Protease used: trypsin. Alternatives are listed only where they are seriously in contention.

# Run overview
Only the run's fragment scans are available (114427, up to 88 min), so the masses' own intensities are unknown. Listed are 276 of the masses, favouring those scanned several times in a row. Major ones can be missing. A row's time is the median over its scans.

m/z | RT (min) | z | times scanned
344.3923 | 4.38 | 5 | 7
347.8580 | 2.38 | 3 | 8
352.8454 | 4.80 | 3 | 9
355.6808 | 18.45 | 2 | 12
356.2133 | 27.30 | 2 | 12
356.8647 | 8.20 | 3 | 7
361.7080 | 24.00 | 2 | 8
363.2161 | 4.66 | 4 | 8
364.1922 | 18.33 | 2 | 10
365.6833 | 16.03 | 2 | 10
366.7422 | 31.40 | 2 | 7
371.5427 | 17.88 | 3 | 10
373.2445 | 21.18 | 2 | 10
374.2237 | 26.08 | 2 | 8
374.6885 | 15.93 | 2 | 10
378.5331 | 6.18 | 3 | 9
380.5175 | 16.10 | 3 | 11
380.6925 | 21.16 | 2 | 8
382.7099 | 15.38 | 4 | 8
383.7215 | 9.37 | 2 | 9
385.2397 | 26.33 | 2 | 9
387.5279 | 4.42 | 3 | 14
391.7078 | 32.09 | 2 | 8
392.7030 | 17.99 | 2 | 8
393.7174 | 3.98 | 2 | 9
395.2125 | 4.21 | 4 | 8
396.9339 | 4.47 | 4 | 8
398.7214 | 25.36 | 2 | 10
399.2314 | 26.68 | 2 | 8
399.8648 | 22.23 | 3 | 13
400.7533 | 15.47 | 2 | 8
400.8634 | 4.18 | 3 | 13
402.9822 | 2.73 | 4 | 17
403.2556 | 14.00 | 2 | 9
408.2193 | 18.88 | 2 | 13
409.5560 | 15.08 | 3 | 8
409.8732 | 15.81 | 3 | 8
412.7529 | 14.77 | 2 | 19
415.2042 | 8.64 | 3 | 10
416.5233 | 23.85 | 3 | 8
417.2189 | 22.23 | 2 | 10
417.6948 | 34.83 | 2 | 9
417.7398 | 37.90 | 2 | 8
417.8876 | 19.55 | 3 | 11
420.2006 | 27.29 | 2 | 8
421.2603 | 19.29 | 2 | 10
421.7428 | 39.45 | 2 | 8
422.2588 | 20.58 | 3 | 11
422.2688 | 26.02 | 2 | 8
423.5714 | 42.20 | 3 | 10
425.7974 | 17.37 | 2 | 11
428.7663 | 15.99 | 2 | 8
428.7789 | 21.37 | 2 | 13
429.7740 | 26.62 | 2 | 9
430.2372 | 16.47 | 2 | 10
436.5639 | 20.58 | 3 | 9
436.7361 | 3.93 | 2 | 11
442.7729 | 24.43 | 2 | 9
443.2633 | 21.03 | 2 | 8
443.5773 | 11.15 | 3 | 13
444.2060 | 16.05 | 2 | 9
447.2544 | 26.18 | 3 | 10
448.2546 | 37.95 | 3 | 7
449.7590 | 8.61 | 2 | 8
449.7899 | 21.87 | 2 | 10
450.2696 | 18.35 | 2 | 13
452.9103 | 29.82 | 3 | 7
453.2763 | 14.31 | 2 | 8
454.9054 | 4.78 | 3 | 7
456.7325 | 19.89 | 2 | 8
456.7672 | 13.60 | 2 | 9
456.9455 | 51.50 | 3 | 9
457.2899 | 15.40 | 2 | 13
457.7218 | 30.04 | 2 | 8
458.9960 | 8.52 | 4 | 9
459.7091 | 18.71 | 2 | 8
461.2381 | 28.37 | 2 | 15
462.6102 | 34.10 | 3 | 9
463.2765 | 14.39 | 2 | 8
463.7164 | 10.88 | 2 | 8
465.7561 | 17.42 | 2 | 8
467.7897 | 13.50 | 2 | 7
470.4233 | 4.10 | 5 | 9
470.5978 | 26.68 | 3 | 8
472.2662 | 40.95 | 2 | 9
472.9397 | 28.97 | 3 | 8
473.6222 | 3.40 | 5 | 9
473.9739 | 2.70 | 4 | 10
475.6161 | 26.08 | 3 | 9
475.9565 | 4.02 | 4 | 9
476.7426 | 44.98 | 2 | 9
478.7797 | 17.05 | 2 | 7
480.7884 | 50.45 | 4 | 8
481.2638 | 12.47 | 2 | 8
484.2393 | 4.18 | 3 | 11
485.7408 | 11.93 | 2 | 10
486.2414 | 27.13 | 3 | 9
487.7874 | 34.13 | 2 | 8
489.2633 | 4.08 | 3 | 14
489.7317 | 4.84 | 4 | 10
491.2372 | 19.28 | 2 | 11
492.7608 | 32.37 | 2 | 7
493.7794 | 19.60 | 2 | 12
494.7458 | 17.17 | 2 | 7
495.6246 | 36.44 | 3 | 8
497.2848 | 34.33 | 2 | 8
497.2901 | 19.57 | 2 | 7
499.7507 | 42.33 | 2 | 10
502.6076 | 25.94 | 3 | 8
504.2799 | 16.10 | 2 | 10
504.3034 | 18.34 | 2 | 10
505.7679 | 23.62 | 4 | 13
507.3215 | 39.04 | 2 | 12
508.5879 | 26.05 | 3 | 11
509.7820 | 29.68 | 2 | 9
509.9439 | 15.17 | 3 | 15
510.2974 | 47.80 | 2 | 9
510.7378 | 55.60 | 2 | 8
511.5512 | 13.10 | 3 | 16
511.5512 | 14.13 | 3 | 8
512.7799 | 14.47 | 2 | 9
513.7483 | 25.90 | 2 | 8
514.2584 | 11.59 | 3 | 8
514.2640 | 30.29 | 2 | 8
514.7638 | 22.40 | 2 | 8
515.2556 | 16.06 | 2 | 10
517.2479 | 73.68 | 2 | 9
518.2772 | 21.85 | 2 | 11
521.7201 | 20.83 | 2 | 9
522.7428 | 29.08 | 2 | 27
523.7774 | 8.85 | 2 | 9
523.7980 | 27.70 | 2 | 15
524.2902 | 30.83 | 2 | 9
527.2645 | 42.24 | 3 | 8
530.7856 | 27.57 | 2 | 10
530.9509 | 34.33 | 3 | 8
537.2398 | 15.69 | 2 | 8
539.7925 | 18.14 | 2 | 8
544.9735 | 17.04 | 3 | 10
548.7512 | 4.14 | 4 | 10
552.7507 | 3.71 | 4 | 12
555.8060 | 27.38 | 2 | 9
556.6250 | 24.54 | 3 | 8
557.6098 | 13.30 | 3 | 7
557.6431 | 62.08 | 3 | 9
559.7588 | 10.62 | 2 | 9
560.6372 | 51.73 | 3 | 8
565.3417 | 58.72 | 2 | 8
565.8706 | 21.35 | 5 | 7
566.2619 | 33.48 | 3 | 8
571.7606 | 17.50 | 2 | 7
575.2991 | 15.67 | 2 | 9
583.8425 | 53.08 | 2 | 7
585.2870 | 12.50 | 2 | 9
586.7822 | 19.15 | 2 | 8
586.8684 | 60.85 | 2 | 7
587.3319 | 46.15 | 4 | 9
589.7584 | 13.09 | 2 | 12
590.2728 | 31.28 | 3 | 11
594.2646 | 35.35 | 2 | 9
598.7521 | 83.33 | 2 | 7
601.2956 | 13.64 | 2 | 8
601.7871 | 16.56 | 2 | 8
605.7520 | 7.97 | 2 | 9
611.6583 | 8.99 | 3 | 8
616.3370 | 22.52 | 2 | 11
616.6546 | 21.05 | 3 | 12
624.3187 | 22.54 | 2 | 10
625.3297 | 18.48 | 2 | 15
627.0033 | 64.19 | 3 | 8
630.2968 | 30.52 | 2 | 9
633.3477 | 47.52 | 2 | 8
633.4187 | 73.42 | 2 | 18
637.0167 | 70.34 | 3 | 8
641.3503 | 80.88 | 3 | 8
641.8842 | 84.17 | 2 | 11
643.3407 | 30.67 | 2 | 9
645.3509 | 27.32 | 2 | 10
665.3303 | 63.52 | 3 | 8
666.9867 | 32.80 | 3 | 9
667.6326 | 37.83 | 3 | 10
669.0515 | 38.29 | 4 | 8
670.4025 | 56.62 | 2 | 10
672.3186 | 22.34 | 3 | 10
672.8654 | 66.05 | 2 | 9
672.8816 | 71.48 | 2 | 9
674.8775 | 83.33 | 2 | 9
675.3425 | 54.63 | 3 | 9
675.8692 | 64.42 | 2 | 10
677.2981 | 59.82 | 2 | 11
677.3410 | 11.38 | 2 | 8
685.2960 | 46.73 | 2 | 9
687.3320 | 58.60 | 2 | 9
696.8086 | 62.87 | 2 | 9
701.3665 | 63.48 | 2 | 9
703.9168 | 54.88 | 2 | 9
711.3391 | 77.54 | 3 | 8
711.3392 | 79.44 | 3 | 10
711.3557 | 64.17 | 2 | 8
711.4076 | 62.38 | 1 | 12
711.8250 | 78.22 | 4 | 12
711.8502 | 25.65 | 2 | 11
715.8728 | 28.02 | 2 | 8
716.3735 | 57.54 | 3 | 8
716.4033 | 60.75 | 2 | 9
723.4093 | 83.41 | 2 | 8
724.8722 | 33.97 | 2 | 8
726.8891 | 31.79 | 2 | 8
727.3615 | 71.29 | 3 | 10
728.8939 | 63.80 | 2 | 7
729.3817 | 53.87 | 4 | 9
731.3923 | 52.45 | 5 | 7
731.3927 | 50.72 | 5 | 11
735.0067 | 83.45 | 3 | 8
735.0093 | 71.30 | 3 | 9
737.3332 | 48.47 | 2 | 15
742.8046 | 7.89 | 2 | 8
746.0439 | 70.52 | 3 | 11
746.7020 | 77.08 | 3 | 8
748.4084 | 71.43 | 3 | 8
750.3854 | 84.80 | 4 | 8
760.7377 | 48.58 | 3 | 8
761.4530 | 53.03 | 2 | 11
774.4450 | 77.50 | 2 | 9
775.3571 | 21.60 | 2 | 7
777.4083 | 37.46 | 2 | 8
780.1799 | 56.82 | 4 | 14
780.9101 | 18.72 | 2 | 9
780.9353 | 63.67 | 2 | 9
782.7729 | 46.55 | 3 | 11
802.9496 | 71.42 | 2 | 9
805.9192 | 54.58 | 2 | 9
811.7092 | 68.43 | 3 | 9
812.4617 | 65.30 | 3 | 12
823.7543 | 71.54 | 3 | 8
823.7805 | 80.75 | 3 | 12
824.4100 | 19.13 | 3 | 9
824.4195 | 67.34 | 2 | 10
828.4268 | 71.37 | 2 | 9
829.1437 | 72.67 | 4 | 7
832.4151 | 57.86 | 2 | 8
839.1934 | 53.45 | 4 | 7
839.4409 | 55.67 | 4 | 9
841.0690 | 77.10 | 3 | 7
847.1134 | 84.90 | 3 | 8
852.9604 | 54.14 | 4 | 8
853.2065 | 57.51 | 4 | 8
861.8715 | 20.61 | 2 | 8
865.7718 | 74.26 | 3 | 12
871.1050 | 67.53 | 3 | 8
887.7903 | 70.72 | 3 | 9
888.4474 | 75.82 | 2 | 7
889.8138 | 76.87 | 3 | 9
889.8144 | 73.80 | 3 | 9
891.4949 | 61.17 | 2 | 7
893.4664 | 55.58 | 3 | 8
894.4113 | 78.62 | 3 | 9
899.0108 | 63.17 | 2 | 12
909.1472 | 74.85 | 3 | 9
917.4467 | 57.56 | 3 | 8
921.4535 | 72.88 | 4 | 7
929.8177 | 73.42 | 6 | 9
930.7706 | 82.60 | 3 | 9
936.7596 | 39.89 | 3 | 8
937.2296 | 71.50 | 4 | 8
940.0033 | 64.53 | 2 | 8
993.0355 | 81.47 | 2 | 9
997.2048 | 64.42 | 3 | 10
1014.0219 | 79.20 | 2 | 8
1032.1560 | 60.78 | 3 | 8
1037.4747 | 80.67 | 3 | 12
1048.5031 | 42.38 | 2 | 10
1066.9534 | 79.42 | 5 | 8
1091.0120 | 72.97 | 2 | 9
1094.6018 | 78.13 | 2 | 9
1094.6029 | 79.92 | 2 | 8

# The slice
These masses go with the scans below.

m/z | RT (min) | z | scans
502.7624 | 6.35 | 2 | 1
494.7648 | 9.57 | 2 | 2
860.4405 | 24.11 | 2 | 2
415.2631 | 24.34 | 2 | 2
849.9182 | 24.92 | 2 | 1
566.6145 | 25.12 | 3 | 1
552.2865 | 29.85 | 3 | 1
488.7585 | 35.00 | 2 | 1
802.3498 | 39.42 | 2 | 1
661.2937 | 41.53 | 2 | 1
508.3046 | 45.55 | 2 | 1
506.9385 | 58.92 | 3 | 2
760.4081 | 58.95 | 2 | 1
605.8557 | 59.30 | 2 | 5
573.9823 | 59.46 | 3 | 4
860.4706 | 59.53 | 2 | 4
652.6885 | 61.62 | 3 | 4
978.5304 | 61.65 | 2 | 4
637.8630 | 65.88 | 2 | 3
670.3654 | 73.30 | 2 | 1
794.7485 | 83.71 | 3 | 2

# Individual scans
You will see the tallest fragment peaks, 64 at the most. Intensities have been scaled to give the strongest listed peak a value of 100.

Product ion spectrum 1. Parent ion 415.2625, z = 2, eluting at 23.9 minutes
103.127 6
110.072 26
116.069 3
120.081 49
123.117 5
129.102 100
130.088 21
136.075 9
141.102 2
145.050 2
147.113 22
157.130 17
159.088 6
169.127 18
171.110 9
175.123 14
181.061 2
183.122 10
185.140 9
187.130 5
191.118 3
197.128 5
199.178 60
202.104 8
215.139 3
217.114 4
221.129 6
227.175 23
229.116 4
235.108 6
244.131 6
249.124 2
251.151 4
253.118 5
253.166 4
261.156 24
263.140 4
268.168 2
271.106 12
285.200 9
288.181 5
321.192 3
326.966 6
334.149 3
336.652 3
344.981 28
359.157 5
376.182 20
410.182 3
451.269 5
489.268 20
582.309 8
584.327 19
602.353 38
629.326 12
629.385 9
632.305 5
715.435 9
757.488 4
Identified fragments:
147.113 y1
261.156 y2
376.182 y3
489.268 y4
602.353 y5
715.435 y6
227.175 b2
129.102 y1-18
130.088 y1-17
244.131 y2-17
359.157 y3-17
199.178 a2
Peptide: LLIIDNK with an M+1 precursor
P(correct): 99%

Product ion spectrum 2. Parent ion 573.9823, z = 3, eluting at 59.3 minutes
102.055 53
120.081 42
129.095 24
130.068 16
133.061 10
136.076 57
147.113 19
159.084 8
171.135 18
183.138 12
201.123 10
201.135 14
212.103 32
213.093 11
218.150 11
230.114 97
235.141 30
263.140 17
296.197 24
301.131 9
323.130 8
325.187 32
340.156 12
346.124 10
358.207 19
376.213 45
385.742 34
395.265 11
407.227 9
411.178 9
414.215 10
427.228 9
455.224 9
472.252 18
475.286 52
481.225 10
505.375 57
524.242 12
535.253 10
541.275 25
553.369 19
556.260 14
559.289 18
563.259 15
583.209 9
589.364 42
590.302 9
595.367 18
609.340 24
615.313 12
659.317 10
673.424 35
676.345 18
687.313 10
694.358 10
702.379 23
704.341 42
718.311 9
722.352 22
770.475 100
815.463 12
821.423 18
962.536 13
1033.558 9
Identified fragments:
147.113 y1
218.150 y2
475.286 y5
673.424 y7
770.475 y8
385.742 y8^2+
212.103 b2
325.187 b3
472.252 b4
559.289 b5
722.352 b6
821.423 b7
201.123 y2-17
358.207 y4-18
455.224 b4-17
541.275 b5-18
704.341 b6-18
694.358 a6
230.114 int. ASA
263.140 int. YV
296.197 int. PVV
395.265 int. PVVV
102.055 E immonium
120.081 F immonium
136.076 Y immonium
Peptide: NPLFSYVEPVVVASAK
P(correct): 99%

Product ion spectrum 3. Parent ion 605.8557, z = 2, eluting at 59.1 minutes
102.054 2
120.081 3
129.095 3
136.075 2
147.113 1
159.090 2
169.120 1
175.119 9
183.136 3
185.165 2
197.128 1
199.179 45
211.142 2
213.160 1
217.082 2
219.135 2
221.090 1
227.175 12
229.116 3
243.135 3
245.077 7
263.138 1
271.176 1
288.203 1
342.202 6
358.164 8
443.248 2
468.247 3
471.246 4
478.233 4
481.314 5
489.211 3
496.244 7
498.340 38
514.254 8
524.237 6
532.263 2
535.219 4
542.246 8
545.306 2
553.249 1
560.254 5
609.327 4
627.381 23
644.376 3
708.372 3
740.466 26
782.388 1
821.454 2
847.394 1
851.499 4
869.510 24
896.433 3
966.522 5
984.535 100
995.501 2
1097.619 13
Identified fragments:
175.119 y1
288.203 y2
498.340 y4
627.381 y5
740.466 y6
869.510 y7
984.535 y8
1097.619 y9
227.175 b2
342.202 b3
471.246 b4
271.176 y2-17
481.314 y4-17
851.499 y7-18
966.522 y8-18
199.179 a2
443.248 a4
211.142 int. PL
217.082 int. DE-28
229.116 int. LD
243.135 int. EL
245.077 int. DE
102.054 E immonium
Peptide: LLDELEPLLR
P(correct): 99%

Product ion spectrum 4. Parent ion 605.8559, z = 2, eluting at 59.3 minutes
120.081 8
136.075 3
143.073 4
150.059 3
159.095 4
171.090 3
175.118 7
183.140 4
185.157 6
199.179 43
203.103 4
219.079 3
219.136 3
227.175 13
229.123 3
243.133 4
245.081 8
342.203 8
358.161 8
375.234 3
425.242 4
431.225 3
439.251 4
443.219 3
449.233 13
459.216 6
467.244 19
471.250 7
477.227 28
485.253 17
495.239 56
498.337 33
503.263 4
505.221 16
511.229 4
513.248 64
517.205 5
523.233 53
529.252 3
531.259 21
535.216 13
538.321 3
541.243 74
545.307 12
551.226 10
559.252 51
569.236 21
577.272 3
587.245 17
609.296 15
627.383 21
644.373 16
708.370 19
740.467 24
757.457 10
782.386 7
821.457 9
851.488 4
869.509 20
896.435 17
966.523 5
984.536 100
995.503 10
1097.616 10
The same precursor as scan 3 and at about the same time. Shared peaks include that scan's b4, y1, y4, y5, y6, y7, y8 and y9.
Identified fragments:
175.118 y1
498.337 y4
627.383 y5
740.467 y6
869.509 y7
984.536 y8
1097.616 y9
227.175 b2
342.203 b3
471.250 b4
966.523 y8-18
199.179 a2
358.161 int. LDE
Peptide: LLDELEPLLR
P(correct): 99%

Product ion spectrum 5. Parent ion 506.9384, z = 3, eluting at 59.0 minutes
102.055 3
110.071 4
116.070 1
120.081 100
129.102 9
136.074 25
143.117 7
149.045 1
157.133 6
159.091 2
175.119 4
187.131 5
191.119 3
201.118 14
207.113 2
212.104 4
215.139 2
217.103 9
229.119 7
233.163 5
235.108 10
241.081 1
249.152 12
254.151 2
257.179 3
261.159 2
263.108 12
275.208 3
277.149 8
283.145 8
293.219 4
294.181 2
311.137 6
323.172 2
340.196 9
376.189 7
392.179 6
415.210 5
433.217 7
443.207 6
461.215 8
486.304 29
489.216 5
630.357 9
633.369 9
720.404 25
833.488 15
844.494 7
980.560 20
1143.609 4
Identified fragments:
275.208 y2
486.304 y4
633.369 y5
720.404 y6
833.488 y7
980.560 y8
1143.609 y9
376.189 b3
129.102 y1-18
235.108 a2
212.104 int. PN
229.119 int. DL
233.163 int. FL-28
261.159 int. FL
283.145 int. YF-28
311.137 int. YF
340.196 int. PNK
392.179 int. DLY
120.081 F immonium
136.074 Y immonium
Peptide: FDLYFLSFPNKK
P(correct): 99%

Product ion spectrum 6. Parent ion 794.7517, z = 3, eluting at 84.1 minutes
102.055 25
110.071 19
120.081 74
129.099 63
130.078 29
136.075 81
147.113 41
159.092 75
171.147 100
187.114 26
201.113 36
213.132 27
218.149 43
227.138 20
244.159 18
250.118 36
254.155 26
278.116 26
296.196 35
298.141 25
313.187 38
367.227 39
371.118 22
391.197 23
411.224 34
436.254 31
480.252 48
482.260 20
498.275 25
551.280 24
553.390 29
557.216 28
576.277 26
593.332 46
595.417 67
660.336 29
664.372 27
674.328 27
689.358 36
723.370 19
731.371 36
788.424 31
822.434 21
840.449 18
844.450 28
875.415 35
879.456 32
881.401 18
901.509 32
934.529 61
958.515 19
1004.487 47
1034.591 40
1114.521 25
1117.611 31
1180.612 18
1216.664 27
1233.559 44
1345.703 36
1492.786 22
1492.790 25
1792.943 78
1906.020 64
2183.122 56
Identified fragments:
147.113 y1
218.149 y2
1117.611 y10
1216.664 y11
1345.703 y12
1492.790 y13
313.187 b3
171.147 a2
391.197 int. NYI
102.055 E immonium
120.081 F immonium
136.075 Y immonium
Peptide: VVNYIN[Deamidated]SVFEVIKDESEVVAK
P(correct): 75%
Could also be: VVNYINSVFEVIKDESEVVAK with an M+1 precursor (5%)
The 1 Da shift has two readings: isotope or deamidation.

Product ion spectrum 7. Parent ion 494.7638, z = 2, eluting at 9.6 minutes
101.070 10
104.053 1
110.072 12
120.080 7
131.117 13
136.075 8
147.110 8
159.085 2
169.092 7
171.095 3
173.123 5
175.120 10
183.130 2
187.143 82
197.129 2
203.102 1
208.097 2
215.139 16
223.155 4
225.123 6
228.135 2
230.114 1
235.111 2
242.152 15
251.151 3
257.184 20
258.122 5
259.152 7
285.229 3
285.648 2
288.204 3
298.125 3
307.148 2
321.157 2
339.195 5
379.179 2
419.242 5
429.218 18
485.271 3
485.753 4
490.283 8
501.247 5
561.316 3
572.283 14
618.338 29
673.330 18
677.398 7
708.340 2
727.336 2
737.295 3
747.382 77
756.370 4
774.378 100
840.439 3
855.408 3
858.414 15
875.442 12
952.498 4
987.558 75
Identified fragments:
175.120 y1
288.204 y2
419.242 y3
490.283 y4
561.316 y5
618.338 y6
747.382 y7
875.442 y8
242.152 b2
858.414 y8-17
429.218 y8-18^2+
225.123 b2-17
485.753 parent-18^2+
101.070 Q immonium
104.053 M immonium
Peptide: IQEGAAMIR
P(correct): 99%

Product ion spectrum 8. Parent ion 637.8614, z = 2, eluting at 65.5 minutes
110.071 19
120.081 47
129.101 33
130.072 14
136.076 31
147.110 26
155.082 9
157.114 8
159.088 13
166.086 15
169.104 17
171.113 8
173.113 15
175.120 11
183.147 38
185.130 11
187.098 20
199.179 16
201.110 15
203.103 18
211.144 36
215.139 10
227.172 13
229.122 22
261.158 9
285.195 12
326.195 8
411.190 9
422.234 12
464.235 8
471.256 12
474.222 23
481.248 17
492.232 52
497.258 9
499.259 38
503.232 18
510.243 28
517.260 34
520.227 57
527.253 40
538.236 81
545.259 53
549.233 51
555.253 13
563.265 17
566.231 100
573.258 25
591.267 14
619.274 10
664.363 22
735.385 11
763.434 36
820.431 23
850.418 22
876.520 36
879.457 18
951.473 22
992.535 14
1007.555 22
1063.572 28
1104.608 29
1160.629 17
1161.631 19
Identified fragments:
422.234 y3
664.363 y5
763.434 y6
876.520 y7
1007.555 y8
1104.608 y9
1161.631 y10
171.113 b2
129.101 y1-18
120.081 F immonium
Peptide: LGPMLVELFQK
P(correct): 99%

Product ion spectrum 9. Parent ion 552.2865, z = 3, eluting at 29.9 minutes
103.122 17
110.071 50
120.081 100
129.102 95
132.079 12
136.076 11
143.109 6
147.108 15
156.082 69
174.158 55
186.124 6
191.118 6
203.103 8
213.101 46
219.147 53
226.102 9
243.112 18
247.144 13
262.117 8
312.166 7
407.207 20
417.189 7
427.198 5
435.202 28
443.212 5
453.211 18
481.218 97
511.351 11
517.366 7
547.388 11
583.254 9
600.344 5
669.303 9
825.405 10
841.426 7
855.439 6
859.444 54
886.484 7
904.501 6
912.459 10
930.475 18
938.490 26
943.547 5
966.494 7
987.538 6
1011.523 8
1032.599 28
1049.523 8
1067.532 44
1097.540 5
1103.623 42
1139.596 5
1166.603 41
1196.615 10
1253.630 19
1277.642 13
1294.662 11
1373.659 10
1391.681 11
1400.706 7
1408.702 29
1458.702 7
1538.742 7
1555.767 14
Identified fragments:
213.101 y2
312.166 y3
443.212 y4
669.303 y6
825.405 y7
938.490 y8
1067.532 y9
1166.603 y10
1294.662 y11
1408.702 y12
1555.767 y13
247.144 b2
1049.523 y9-18
1277.642 y11-17
1391.681 y12-17
1538.742 y13-17
219.147 a2
110.071 H immonium
120.081 F immonium
Peptide: VFNQVEIRPEMVGH
P(correct): 99%

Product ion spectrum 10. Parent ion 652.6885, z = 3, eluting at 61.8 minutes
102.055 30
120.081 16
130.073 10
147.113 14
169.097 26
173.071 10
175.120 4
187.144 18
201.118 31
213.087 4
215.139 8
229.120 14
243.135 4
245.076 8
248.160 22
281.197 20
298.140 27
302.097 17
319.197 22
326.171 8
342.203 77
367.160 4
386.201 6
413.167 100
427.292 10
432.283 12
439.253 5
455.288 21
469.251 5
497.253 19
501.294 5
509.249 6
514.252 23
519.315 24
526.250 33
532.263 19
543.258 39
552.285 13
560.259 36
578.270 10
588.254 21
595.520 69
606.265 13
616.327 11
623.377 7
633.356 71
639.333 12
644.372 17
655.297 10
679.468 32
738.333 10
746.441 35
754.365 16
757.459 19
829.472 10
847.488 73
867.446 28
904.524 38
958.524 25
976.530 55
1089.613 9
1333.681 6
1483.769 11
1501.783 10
Identified fragments:
147.113 y1
248.160 y2
319.197 y3
432.283 y4
519.315 y5
633.356 y6
746.441 y7
847.488 y8
976.530 y9
1089.613 y10
1333.681 y12
1501.783 y14
342.203 b3
455.288 b4
623.377 b6
867.446 b8
616.327 y6-17
829.472 y8-18
958.524 y9-18
1483.769 y14-18
427.292 a4
298.140 int. PAE
326.171 int. DLP
386.201 int. NSLA
413.167 int. PAED
439.253 int. IDLP
526.250 int. PAEDI
655.297 int. PAEDIE
102.055 E immonium
Peptide: IIDLPAEDIETINSLATK
P(correct): 98%
Looks chimeric with: DGEVFLLENLR, charge 2, m/z 652.85; its peaks: y1 175.120, b3 302.097, y5 644.372, y6 757.459, y7 904.524

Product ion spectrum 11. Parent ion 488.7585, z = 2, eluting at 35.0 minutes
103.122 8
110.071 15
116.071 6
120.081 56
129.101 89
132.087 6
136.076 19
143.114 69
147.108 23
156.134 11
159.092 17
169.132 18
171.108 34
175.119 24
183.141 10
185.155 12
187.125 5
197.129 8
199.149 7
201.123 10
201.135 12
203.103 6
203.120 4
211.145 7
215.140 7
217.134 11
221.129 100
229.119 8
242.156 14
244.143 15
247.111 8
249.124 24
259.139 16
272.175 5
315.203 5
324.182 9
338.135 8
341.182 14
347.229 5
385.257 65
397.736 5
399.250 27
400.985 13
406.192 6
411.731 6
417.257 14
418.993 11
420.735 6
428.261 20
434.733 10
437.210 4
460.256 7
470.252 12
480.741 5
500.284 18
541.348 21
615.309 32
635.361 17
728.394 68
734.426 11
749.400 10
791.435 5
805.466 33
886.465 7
Identified fragments:
175.119 y1
385.257 y3
500.284 y4
615.309 y5
728.394 y6
249.124 b2
221.129 a2
120.081 F immonium
Peptide: TFIDDPLR
P(correct): 50%
Could also be: TFLDDPLR (50%)
The I/L forms fit the peaks equally well.

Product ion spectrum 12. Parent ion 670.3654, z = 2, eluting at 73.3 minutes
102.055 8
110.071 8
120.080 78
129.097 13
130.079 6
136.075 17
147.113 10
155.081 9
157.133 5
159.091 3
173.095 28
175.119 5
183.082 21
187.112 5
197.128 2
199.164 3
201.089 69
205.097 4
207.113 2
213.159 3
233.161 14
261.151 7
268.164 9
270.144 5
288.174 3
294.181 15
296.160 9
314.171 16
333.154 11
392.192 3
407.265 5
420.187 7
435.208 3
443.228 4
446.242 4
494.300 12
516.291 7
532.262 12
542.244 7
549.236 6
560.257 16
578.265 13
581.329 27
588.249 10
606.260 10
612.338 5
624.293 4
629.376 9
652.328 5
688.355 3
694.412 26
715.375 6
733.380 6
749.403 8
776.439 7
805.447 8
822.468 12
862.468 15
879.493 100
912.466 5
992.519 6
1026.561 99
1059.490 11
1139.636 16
Identified fragments:
147.113 y1
294.181 y2
407.265 y3
494.300 y4
581.329 y5
694.412 y6
822.468 y7
879.493 y8
1026.561 y9
1139.636 y10
201.089 b2
314.171 b3
805.447 y7-17
862.468 y8-17
296.160 b3-18
443.228 b4-18
102.055 a1
205.097 int. FG
333.154 int. FGQ
446.242 int. IFGQ
120.080 F immonium
Peptide: EAIFGQLSSLFK
P(correct): 99%

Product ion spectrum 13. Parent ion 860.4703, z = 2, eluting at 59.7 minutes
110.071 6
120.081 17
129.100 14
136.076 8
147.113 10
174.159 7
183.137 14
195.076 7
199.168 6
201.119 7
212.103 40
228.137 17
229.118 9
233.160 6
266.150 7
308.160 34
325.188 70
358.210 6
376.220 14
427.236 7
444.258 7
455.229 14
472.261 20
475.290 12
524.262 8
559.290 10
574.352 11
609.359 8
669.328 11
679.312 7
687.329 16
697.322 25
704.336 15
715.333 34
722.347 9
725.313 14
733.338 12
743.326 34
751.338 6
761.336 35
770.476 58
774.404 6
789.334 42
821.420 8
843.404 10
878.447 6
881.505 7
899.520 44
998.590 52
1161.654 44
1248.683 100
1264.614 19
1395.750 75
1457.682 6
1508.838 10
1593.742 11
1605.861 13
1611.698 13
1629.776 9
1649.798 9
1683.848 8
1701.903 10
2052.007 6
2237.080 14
Same neutral mass as scan 2, at another charge and at about the same time. Shared peaks include that scan's b3, b4, b5, b6, b7, y1, y5 and y8.
Identified fragments:
147.113 y1
376.220 y4
475.290 y5
574.352 y6
770.476 y8
899.520 y9
998.590 y10
1161.654 y11
1248.683 y12
1395.750 y13
1508.838 y14
212.103 b2
325.188 b3
472.261 b4
559.290 b5
722.347 b6
821.420 b7
358.210 y4-18
881.505 y9-18
195.076 b2-17
308.160 b3-17
455.229 b4-17
704.336 b6-18
444.258 a4
229.118 int. VE
120.081 F immonium
136.076 Y immonium
Peptide: NPLFSYVEPVVVASAK
P(correct): 99%

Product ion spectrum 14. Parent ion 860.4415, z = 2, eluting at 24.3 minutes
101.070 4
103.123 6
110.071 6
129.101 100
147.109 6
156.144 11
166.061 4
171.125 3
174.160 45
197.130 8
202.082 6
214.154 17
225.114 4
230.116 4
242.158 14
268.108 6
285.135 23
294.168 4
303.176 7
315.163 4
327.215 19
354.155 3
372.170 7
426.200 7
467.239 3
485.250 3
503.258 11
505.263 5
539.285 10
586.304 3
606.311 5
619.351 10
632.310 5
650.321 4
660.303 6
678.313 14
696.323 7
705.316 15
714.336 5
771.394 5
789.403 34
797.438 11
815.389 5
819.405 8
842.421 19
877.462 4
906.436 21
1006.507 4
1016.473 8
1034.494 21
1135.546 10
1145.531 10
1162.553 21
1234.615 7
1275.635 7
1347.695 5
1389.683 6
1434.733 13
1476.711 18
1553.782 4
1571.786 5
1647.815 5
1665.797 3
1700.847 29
Identified fragments:
505.263 y4
606.311 y5
877.462 y8
1006.507 y9
1135.546 y10
1234.615 y11
1347.695 y12
1434.733 y13
1571.786 y14
285.135 b2
372.170 b3
485.250 b4
129.101 y1-18
1553.782 y14-18
354.155 b3-18
467.239 b4-18
101.070 Q immonium
110.071 H immonium
Peptide: FHSLVEESLATTQEK with an M+1 precursor
P(correct): 90%

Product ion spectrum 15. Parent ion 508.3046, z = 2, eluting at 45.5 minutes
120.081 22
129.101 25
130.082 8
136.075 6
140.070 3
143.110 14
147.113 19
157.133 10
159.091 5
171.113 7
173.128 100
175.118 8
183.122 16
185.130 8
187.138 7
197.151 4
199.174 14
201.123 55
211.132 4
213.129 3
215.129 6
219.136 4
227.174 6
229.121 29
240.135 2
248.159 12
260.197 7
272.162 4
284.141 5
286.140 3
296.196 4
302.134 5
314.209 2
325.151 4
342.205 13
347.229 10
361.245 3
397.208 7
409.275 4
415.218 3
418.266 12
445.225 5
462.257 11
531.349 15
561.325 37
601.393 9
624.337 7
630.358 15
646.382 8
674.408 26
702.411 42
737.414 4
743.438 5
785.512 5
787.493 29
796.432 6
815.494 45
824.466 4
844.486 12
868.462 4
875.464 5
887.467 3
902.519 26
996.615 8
Identified fragments:
147.113 y1
260.197 y2
347.229 y3
462.257 y4
561.325 y5
674.408 y6
787.493 y7
902.519 y8
229.121 b2
342.205 b3
129.101 y1-18
445.225 y4-17
272.162 y5-18^2+
201.123 a2
314.209 a3
302.134 int. VDS
415.218 int. IVDS
Peptide: LDLIVDSIK
P(correct): 99%

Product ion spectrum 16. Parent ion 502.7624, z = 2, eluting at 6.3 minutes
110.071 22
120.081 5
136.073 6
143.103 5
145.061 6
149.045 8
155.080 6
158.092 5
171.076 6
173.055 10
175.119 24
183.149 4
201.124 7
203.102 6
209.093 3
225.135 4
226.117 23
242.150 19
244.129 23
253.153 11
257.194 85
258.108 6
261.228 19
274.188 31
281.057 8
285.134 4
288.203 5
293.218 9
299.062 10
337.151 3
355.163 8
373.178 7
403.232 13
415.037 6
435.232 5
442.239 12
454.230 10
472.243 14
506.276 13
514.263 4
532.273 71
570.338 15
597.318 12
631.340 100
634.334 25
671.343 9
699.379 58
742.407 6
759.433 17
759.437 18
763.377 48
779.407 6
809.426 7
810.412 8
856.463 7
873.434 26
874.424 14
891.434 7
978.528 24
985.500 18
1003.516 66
Against scan 7, the neutral mass is about 16.00 Da heavier. Recurring here: that scan's b2, y1 and y2. Moved by the same mass: scan 7's y4 to 506.276, y6 to 634.334, y7 to 763.377, y8 to 891.434.
Identified fragments:
175.119 y1
288.203 y2
506.276 y4
634.334 y6
763.377 y7
891.434 y8
242.150 b2
158.092 y1-17
570.338 y6-64
699.379 y7-64
Peptide: IQEGAAM[Oxidation]IR
P(correct): 99%

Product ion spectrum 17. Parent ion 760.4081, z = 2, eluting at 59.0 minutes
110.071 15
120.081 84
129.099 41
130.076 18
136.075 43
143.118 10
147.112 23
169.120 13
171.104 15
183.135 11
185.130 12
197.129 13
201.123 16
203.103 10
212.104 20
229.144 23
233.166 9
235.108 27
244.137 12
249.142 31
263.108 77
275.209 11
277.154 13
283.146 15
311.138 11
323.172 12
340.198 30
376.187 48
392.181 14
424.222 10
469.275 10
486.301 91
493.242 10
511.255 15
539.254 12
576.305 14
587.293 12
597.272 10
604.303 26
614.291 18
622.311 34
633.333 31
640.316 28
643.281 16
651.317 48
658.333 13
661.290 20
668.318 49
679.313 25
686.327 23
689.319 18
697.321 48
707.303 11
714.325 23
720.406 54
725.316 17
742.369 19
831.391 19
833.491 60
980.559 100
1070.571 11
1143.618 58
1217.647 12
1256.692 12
Identified fragments:
147.112 y1
275.209 y2
486.301 y4
720.406 y6
833.491 y7
980.559 y8
1143.618 y9
1256.692 y10
263.108 b2
376.187 b3
539.254 b4
686.327 b5
469.275 y4-17
668.318 b5-18
235.108 a2
511.255 a4
201.123 int. LS
212.104 int. PN
277.154 int. LY
283.146 int. YF-28
311.138 int. YF
340.198 int. PNK
392.181 int. DLY
424.222 int. LYF
120.081 F immonium
136.075 Y immonium
Peptide: FDLYFLSFPNKK with an M+1 precursor
P(correct): 99%

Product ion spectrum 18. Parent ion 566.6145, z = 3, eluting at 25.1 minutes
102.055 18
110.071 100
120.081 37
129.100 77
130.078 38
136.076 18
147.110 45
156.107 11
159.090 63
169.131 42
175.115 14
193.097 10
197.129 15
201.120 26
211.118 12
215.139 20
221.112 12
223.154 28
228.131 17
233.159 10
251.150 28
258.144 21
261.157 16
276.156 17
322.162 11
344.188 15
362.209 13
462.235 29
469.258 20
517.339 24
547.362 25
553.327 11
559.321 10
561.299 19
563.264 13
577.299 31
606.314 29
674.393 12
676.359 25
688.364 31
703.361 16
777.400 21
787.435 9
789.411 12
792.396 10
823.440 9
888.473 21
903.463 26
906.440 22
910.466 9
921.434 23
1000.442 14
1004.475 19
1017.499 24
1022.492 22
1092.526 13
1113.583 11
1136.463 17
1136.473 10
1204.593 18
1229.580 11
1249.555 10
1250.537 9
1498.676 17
Identified fragments:
147.110 y1
276.156 y2
563.264 y5
676.359 y6
777.400 y7
906.440 y8
1092.526 y9
1229.580 y10
251.150 b2
469.258 b4
606.314 b5
792.396 b6
921.434 b7
1022.492 b8
258.144 y2-18
1004.475 b8-18
1204.593 b10-18
223.154 a2
197.129 int. TL-18
215.139 int. TL
102.055 E immonium
110.071 H immonium
120.081 F immonium
159.090 W immonium
Peptide: HLFAHWETLSAEEK
P(correct): 99%

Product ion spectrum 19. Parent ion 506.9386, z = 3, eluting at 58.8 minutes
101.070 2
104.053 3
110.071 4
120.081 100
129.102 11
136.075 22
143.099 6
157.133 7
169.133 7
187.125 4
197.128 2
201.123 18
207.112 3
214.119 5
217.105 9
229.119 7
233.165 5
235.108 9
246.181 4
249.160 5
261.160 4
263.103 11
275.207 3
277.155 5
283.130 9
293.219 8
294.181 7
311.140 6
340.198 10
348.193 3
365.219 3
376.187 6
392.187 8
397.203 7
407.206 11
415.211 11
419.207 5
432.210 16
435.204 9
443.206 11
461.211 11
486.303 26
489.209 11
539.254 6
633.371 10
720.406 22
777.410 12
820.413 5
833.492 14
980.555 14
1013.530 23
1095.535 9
Same precursor as scan 5 and at about the same time. The peaks in common include scan 5's b3, y2, y4, y5, y6, y7 and y8.
Identified fragments:
275.207 y2
486.303 y4
633.371 y5
720.406 y6
833.492 y7
980.555 y8
263.103 b2
376.187 b3
539.254 b4
129.102 y1-18
235.108 a2
348.193 a3
201.123 int. LS
229.119 int. DL
233.165 int. FL-28
249.160 int. LY-28
261.160 int. FL
277.155 int. LY
311.140 int. YF
340.198 int. PNK
120.081 F immonium
136.075 Y immonium
Peptide: FDLYFLSFPNKK
P(correct): 99%

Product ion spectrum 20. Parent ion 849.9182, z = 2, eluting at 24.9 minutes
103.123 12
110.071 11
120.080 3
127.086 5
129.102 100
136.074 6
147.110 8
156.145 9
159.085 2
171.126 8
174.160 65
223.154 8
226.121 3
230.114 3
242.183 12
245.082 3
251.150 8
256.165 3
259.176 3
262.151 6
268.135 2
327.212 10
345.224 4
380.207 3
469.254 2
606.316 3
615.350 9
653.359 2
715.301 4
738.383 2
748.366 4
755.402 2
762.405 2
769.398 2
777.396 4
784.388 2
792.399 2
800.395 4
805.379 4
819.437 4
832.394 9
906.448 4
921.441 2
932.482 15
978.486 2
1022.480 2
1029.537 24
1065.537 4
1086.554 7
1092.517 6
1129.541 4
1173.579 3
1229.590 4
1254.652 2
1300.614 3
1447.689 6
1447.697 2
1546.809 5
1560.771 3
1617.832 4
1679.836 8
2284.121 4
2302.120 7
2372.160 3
Identified fragments:
777.396 y7
906.448 y8
1092.517 y9
1229.590 y10
1300.614 y11
1447.689 y12
1560.771 y13
251.150 b2
469.254 b4
606.316 b5
792.399 b6
921.441 b7
1022.480 b8
129.102 y1-18
380.207 b3-18
223.154 a2
110.071 H immonium
120.080 F immonium
Peptide: HLFAHWETLSAEEK with an M+1 precursor
P(correct): 99%

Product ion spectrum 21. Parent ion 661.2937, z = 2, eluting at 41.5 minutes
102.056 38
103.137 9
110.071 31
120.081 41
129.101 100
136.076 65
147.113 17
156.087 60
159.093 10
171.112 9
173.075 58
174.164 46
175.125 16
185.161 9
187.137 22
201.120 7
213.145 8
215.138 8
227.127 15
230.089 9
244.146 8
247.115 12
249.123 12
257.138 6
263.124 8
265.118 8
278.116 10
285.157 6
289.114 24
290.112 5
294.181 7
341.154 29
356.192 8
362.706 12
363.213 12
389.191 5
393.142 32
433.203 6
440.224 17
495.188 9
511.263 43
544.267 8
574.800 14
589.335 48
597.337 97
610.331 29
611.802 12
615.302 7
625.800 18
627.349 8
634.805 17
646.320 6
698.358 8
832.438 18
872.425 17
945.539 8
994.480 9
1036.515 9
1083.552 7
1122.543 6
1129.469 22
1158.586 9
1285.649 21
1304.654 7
Identified fragments: no ion series assigned
Peptide: no confident match

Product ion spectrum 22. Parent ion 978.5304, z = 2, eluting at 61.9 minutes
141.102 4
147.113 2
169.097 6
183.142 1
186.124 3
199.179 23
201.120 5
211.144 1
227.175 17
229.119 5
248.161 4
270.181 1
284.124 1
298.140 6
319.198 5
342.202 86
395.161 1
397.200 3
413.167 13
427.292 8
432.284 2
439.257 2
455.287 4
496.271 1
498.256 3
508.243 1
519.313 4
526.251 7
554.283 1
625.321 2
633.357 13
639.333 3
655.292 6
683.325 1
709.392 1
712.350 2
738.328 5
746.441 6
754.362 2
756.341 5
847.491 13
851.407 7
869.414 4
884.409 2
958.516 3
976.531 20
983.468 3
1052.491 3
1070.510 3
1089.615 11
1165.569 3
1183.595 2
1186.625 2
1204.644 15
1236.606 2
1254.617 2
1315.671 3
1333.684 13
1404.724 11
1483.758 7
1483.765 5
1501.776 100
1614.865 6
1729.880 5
Same neutral mass as scan 10, at another charge and at about the same time. Shared peaks include scan 10's y5, y6, y7, y8, y9, y10, y12 and y14.
Identified fragments:
147.113 y1
248.161 y2
319.198 y3
432.284 y4
519.313 y5
633.357 y6
746.441 y7
847.491 y8
976.531 y9
1089.615 y10
1204.644 y11
1333.684 y12
1404.724 y13
1501.776 y14
1614.865 y15
1729.880 y16
227.175 b2
342.202 b3
455.287 b4
958.516 y9-18
1186.625 y11-18
1315.671 y12-18
1483.765 y14-18
199.179 a2
427.292 a4
141.102 int. PA-28
169.097 int. PA
211.144 int. LP
229.119 int. ID
298.140 int. PAE
413.167 int. PAED
439.257 int. IDLP
526.251 int. PAEDI
655.292 int. PAEDIE
Peptide: IIDLPAEDIETINSLATK
P(correct): 99%

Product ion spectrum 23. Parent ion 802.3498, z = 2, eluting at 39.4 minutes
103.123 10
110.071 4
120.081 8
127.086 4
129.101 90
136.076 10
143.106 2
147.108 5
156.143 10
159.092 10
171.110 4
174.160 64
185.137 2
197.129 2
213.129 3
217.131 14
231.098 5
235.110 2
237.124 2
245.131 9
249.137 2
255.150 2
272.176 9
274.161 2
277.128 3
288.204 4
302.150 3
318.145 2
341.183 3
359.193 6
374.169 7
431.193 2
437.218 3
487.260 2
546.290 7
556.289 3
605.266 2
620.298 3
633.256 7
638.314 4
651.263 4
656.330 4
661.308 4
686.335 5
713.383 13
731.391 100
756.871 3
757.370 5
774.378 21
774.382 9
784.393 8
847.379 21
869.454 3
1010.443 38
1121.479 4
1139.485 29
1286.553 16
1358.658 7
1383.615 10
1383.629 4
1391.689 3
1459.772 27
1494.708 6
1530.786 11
Identified fragments:
288.204 y2
546.290 y4
847.379 y7
1010.443 y8
1139.485 y9
1286.553 y10
1383.615 y11
318.145 b3
1121.479 y9-18
302.150 int. GPF
374.169 int. PFE
431.193 int. GPFE
120.081 F immonium
136.076 Y immonium
Peptide: YGPFEYDADEELR
P(correct): 99%

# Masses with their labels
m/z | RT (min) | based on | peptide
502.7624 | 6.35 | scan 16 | IQEGAAM[Oxidation]IR
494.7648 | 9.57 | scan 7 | IQEGAAMIR
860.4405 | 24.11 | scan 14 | FHSLVEESLATTQEK with an M+1 precursor
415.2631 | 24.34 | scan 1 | LLIIDNK with an M+1 precursor
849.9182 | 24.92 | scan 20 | HLFAHWETLSAEEK with an M+1 precursor
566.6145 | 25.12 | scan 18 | HLFAHWETLSAEEK
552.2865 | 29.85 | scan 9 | VFNQVEIRPEMVGH
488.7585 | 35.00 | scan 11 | TFIDDPLR (I or L uncertain)
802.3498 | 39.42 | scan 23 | YGPFEYDADEELR
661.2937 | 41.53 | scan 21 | unlabelled
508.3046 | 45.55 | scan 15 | LDLIVDSIK
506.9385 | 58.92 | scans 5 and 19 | FDLYFLSFPNKK
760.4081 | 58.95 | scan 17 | FDLYFLSFPNKK with an M+1 precursor
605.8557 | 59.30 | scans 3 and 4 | LLDELEPLLR
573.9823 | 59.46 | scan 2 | NPLFSYVEPVVVASAK
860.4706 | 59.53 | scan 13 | NPLFSYVEPVVVASAK
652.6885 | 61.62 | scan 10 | IIDLPAEDIETINSLATK
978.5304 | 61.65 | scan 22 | IIDLPAEDIETINSLATK
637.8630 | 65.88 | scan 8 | LGPMLVELFQK
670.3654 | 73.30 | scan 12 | EAIFGQLSSLFK
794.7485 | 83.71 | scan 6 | VVNYIN[Deamidated]SVFEVIKDESEVVAK (uncertain)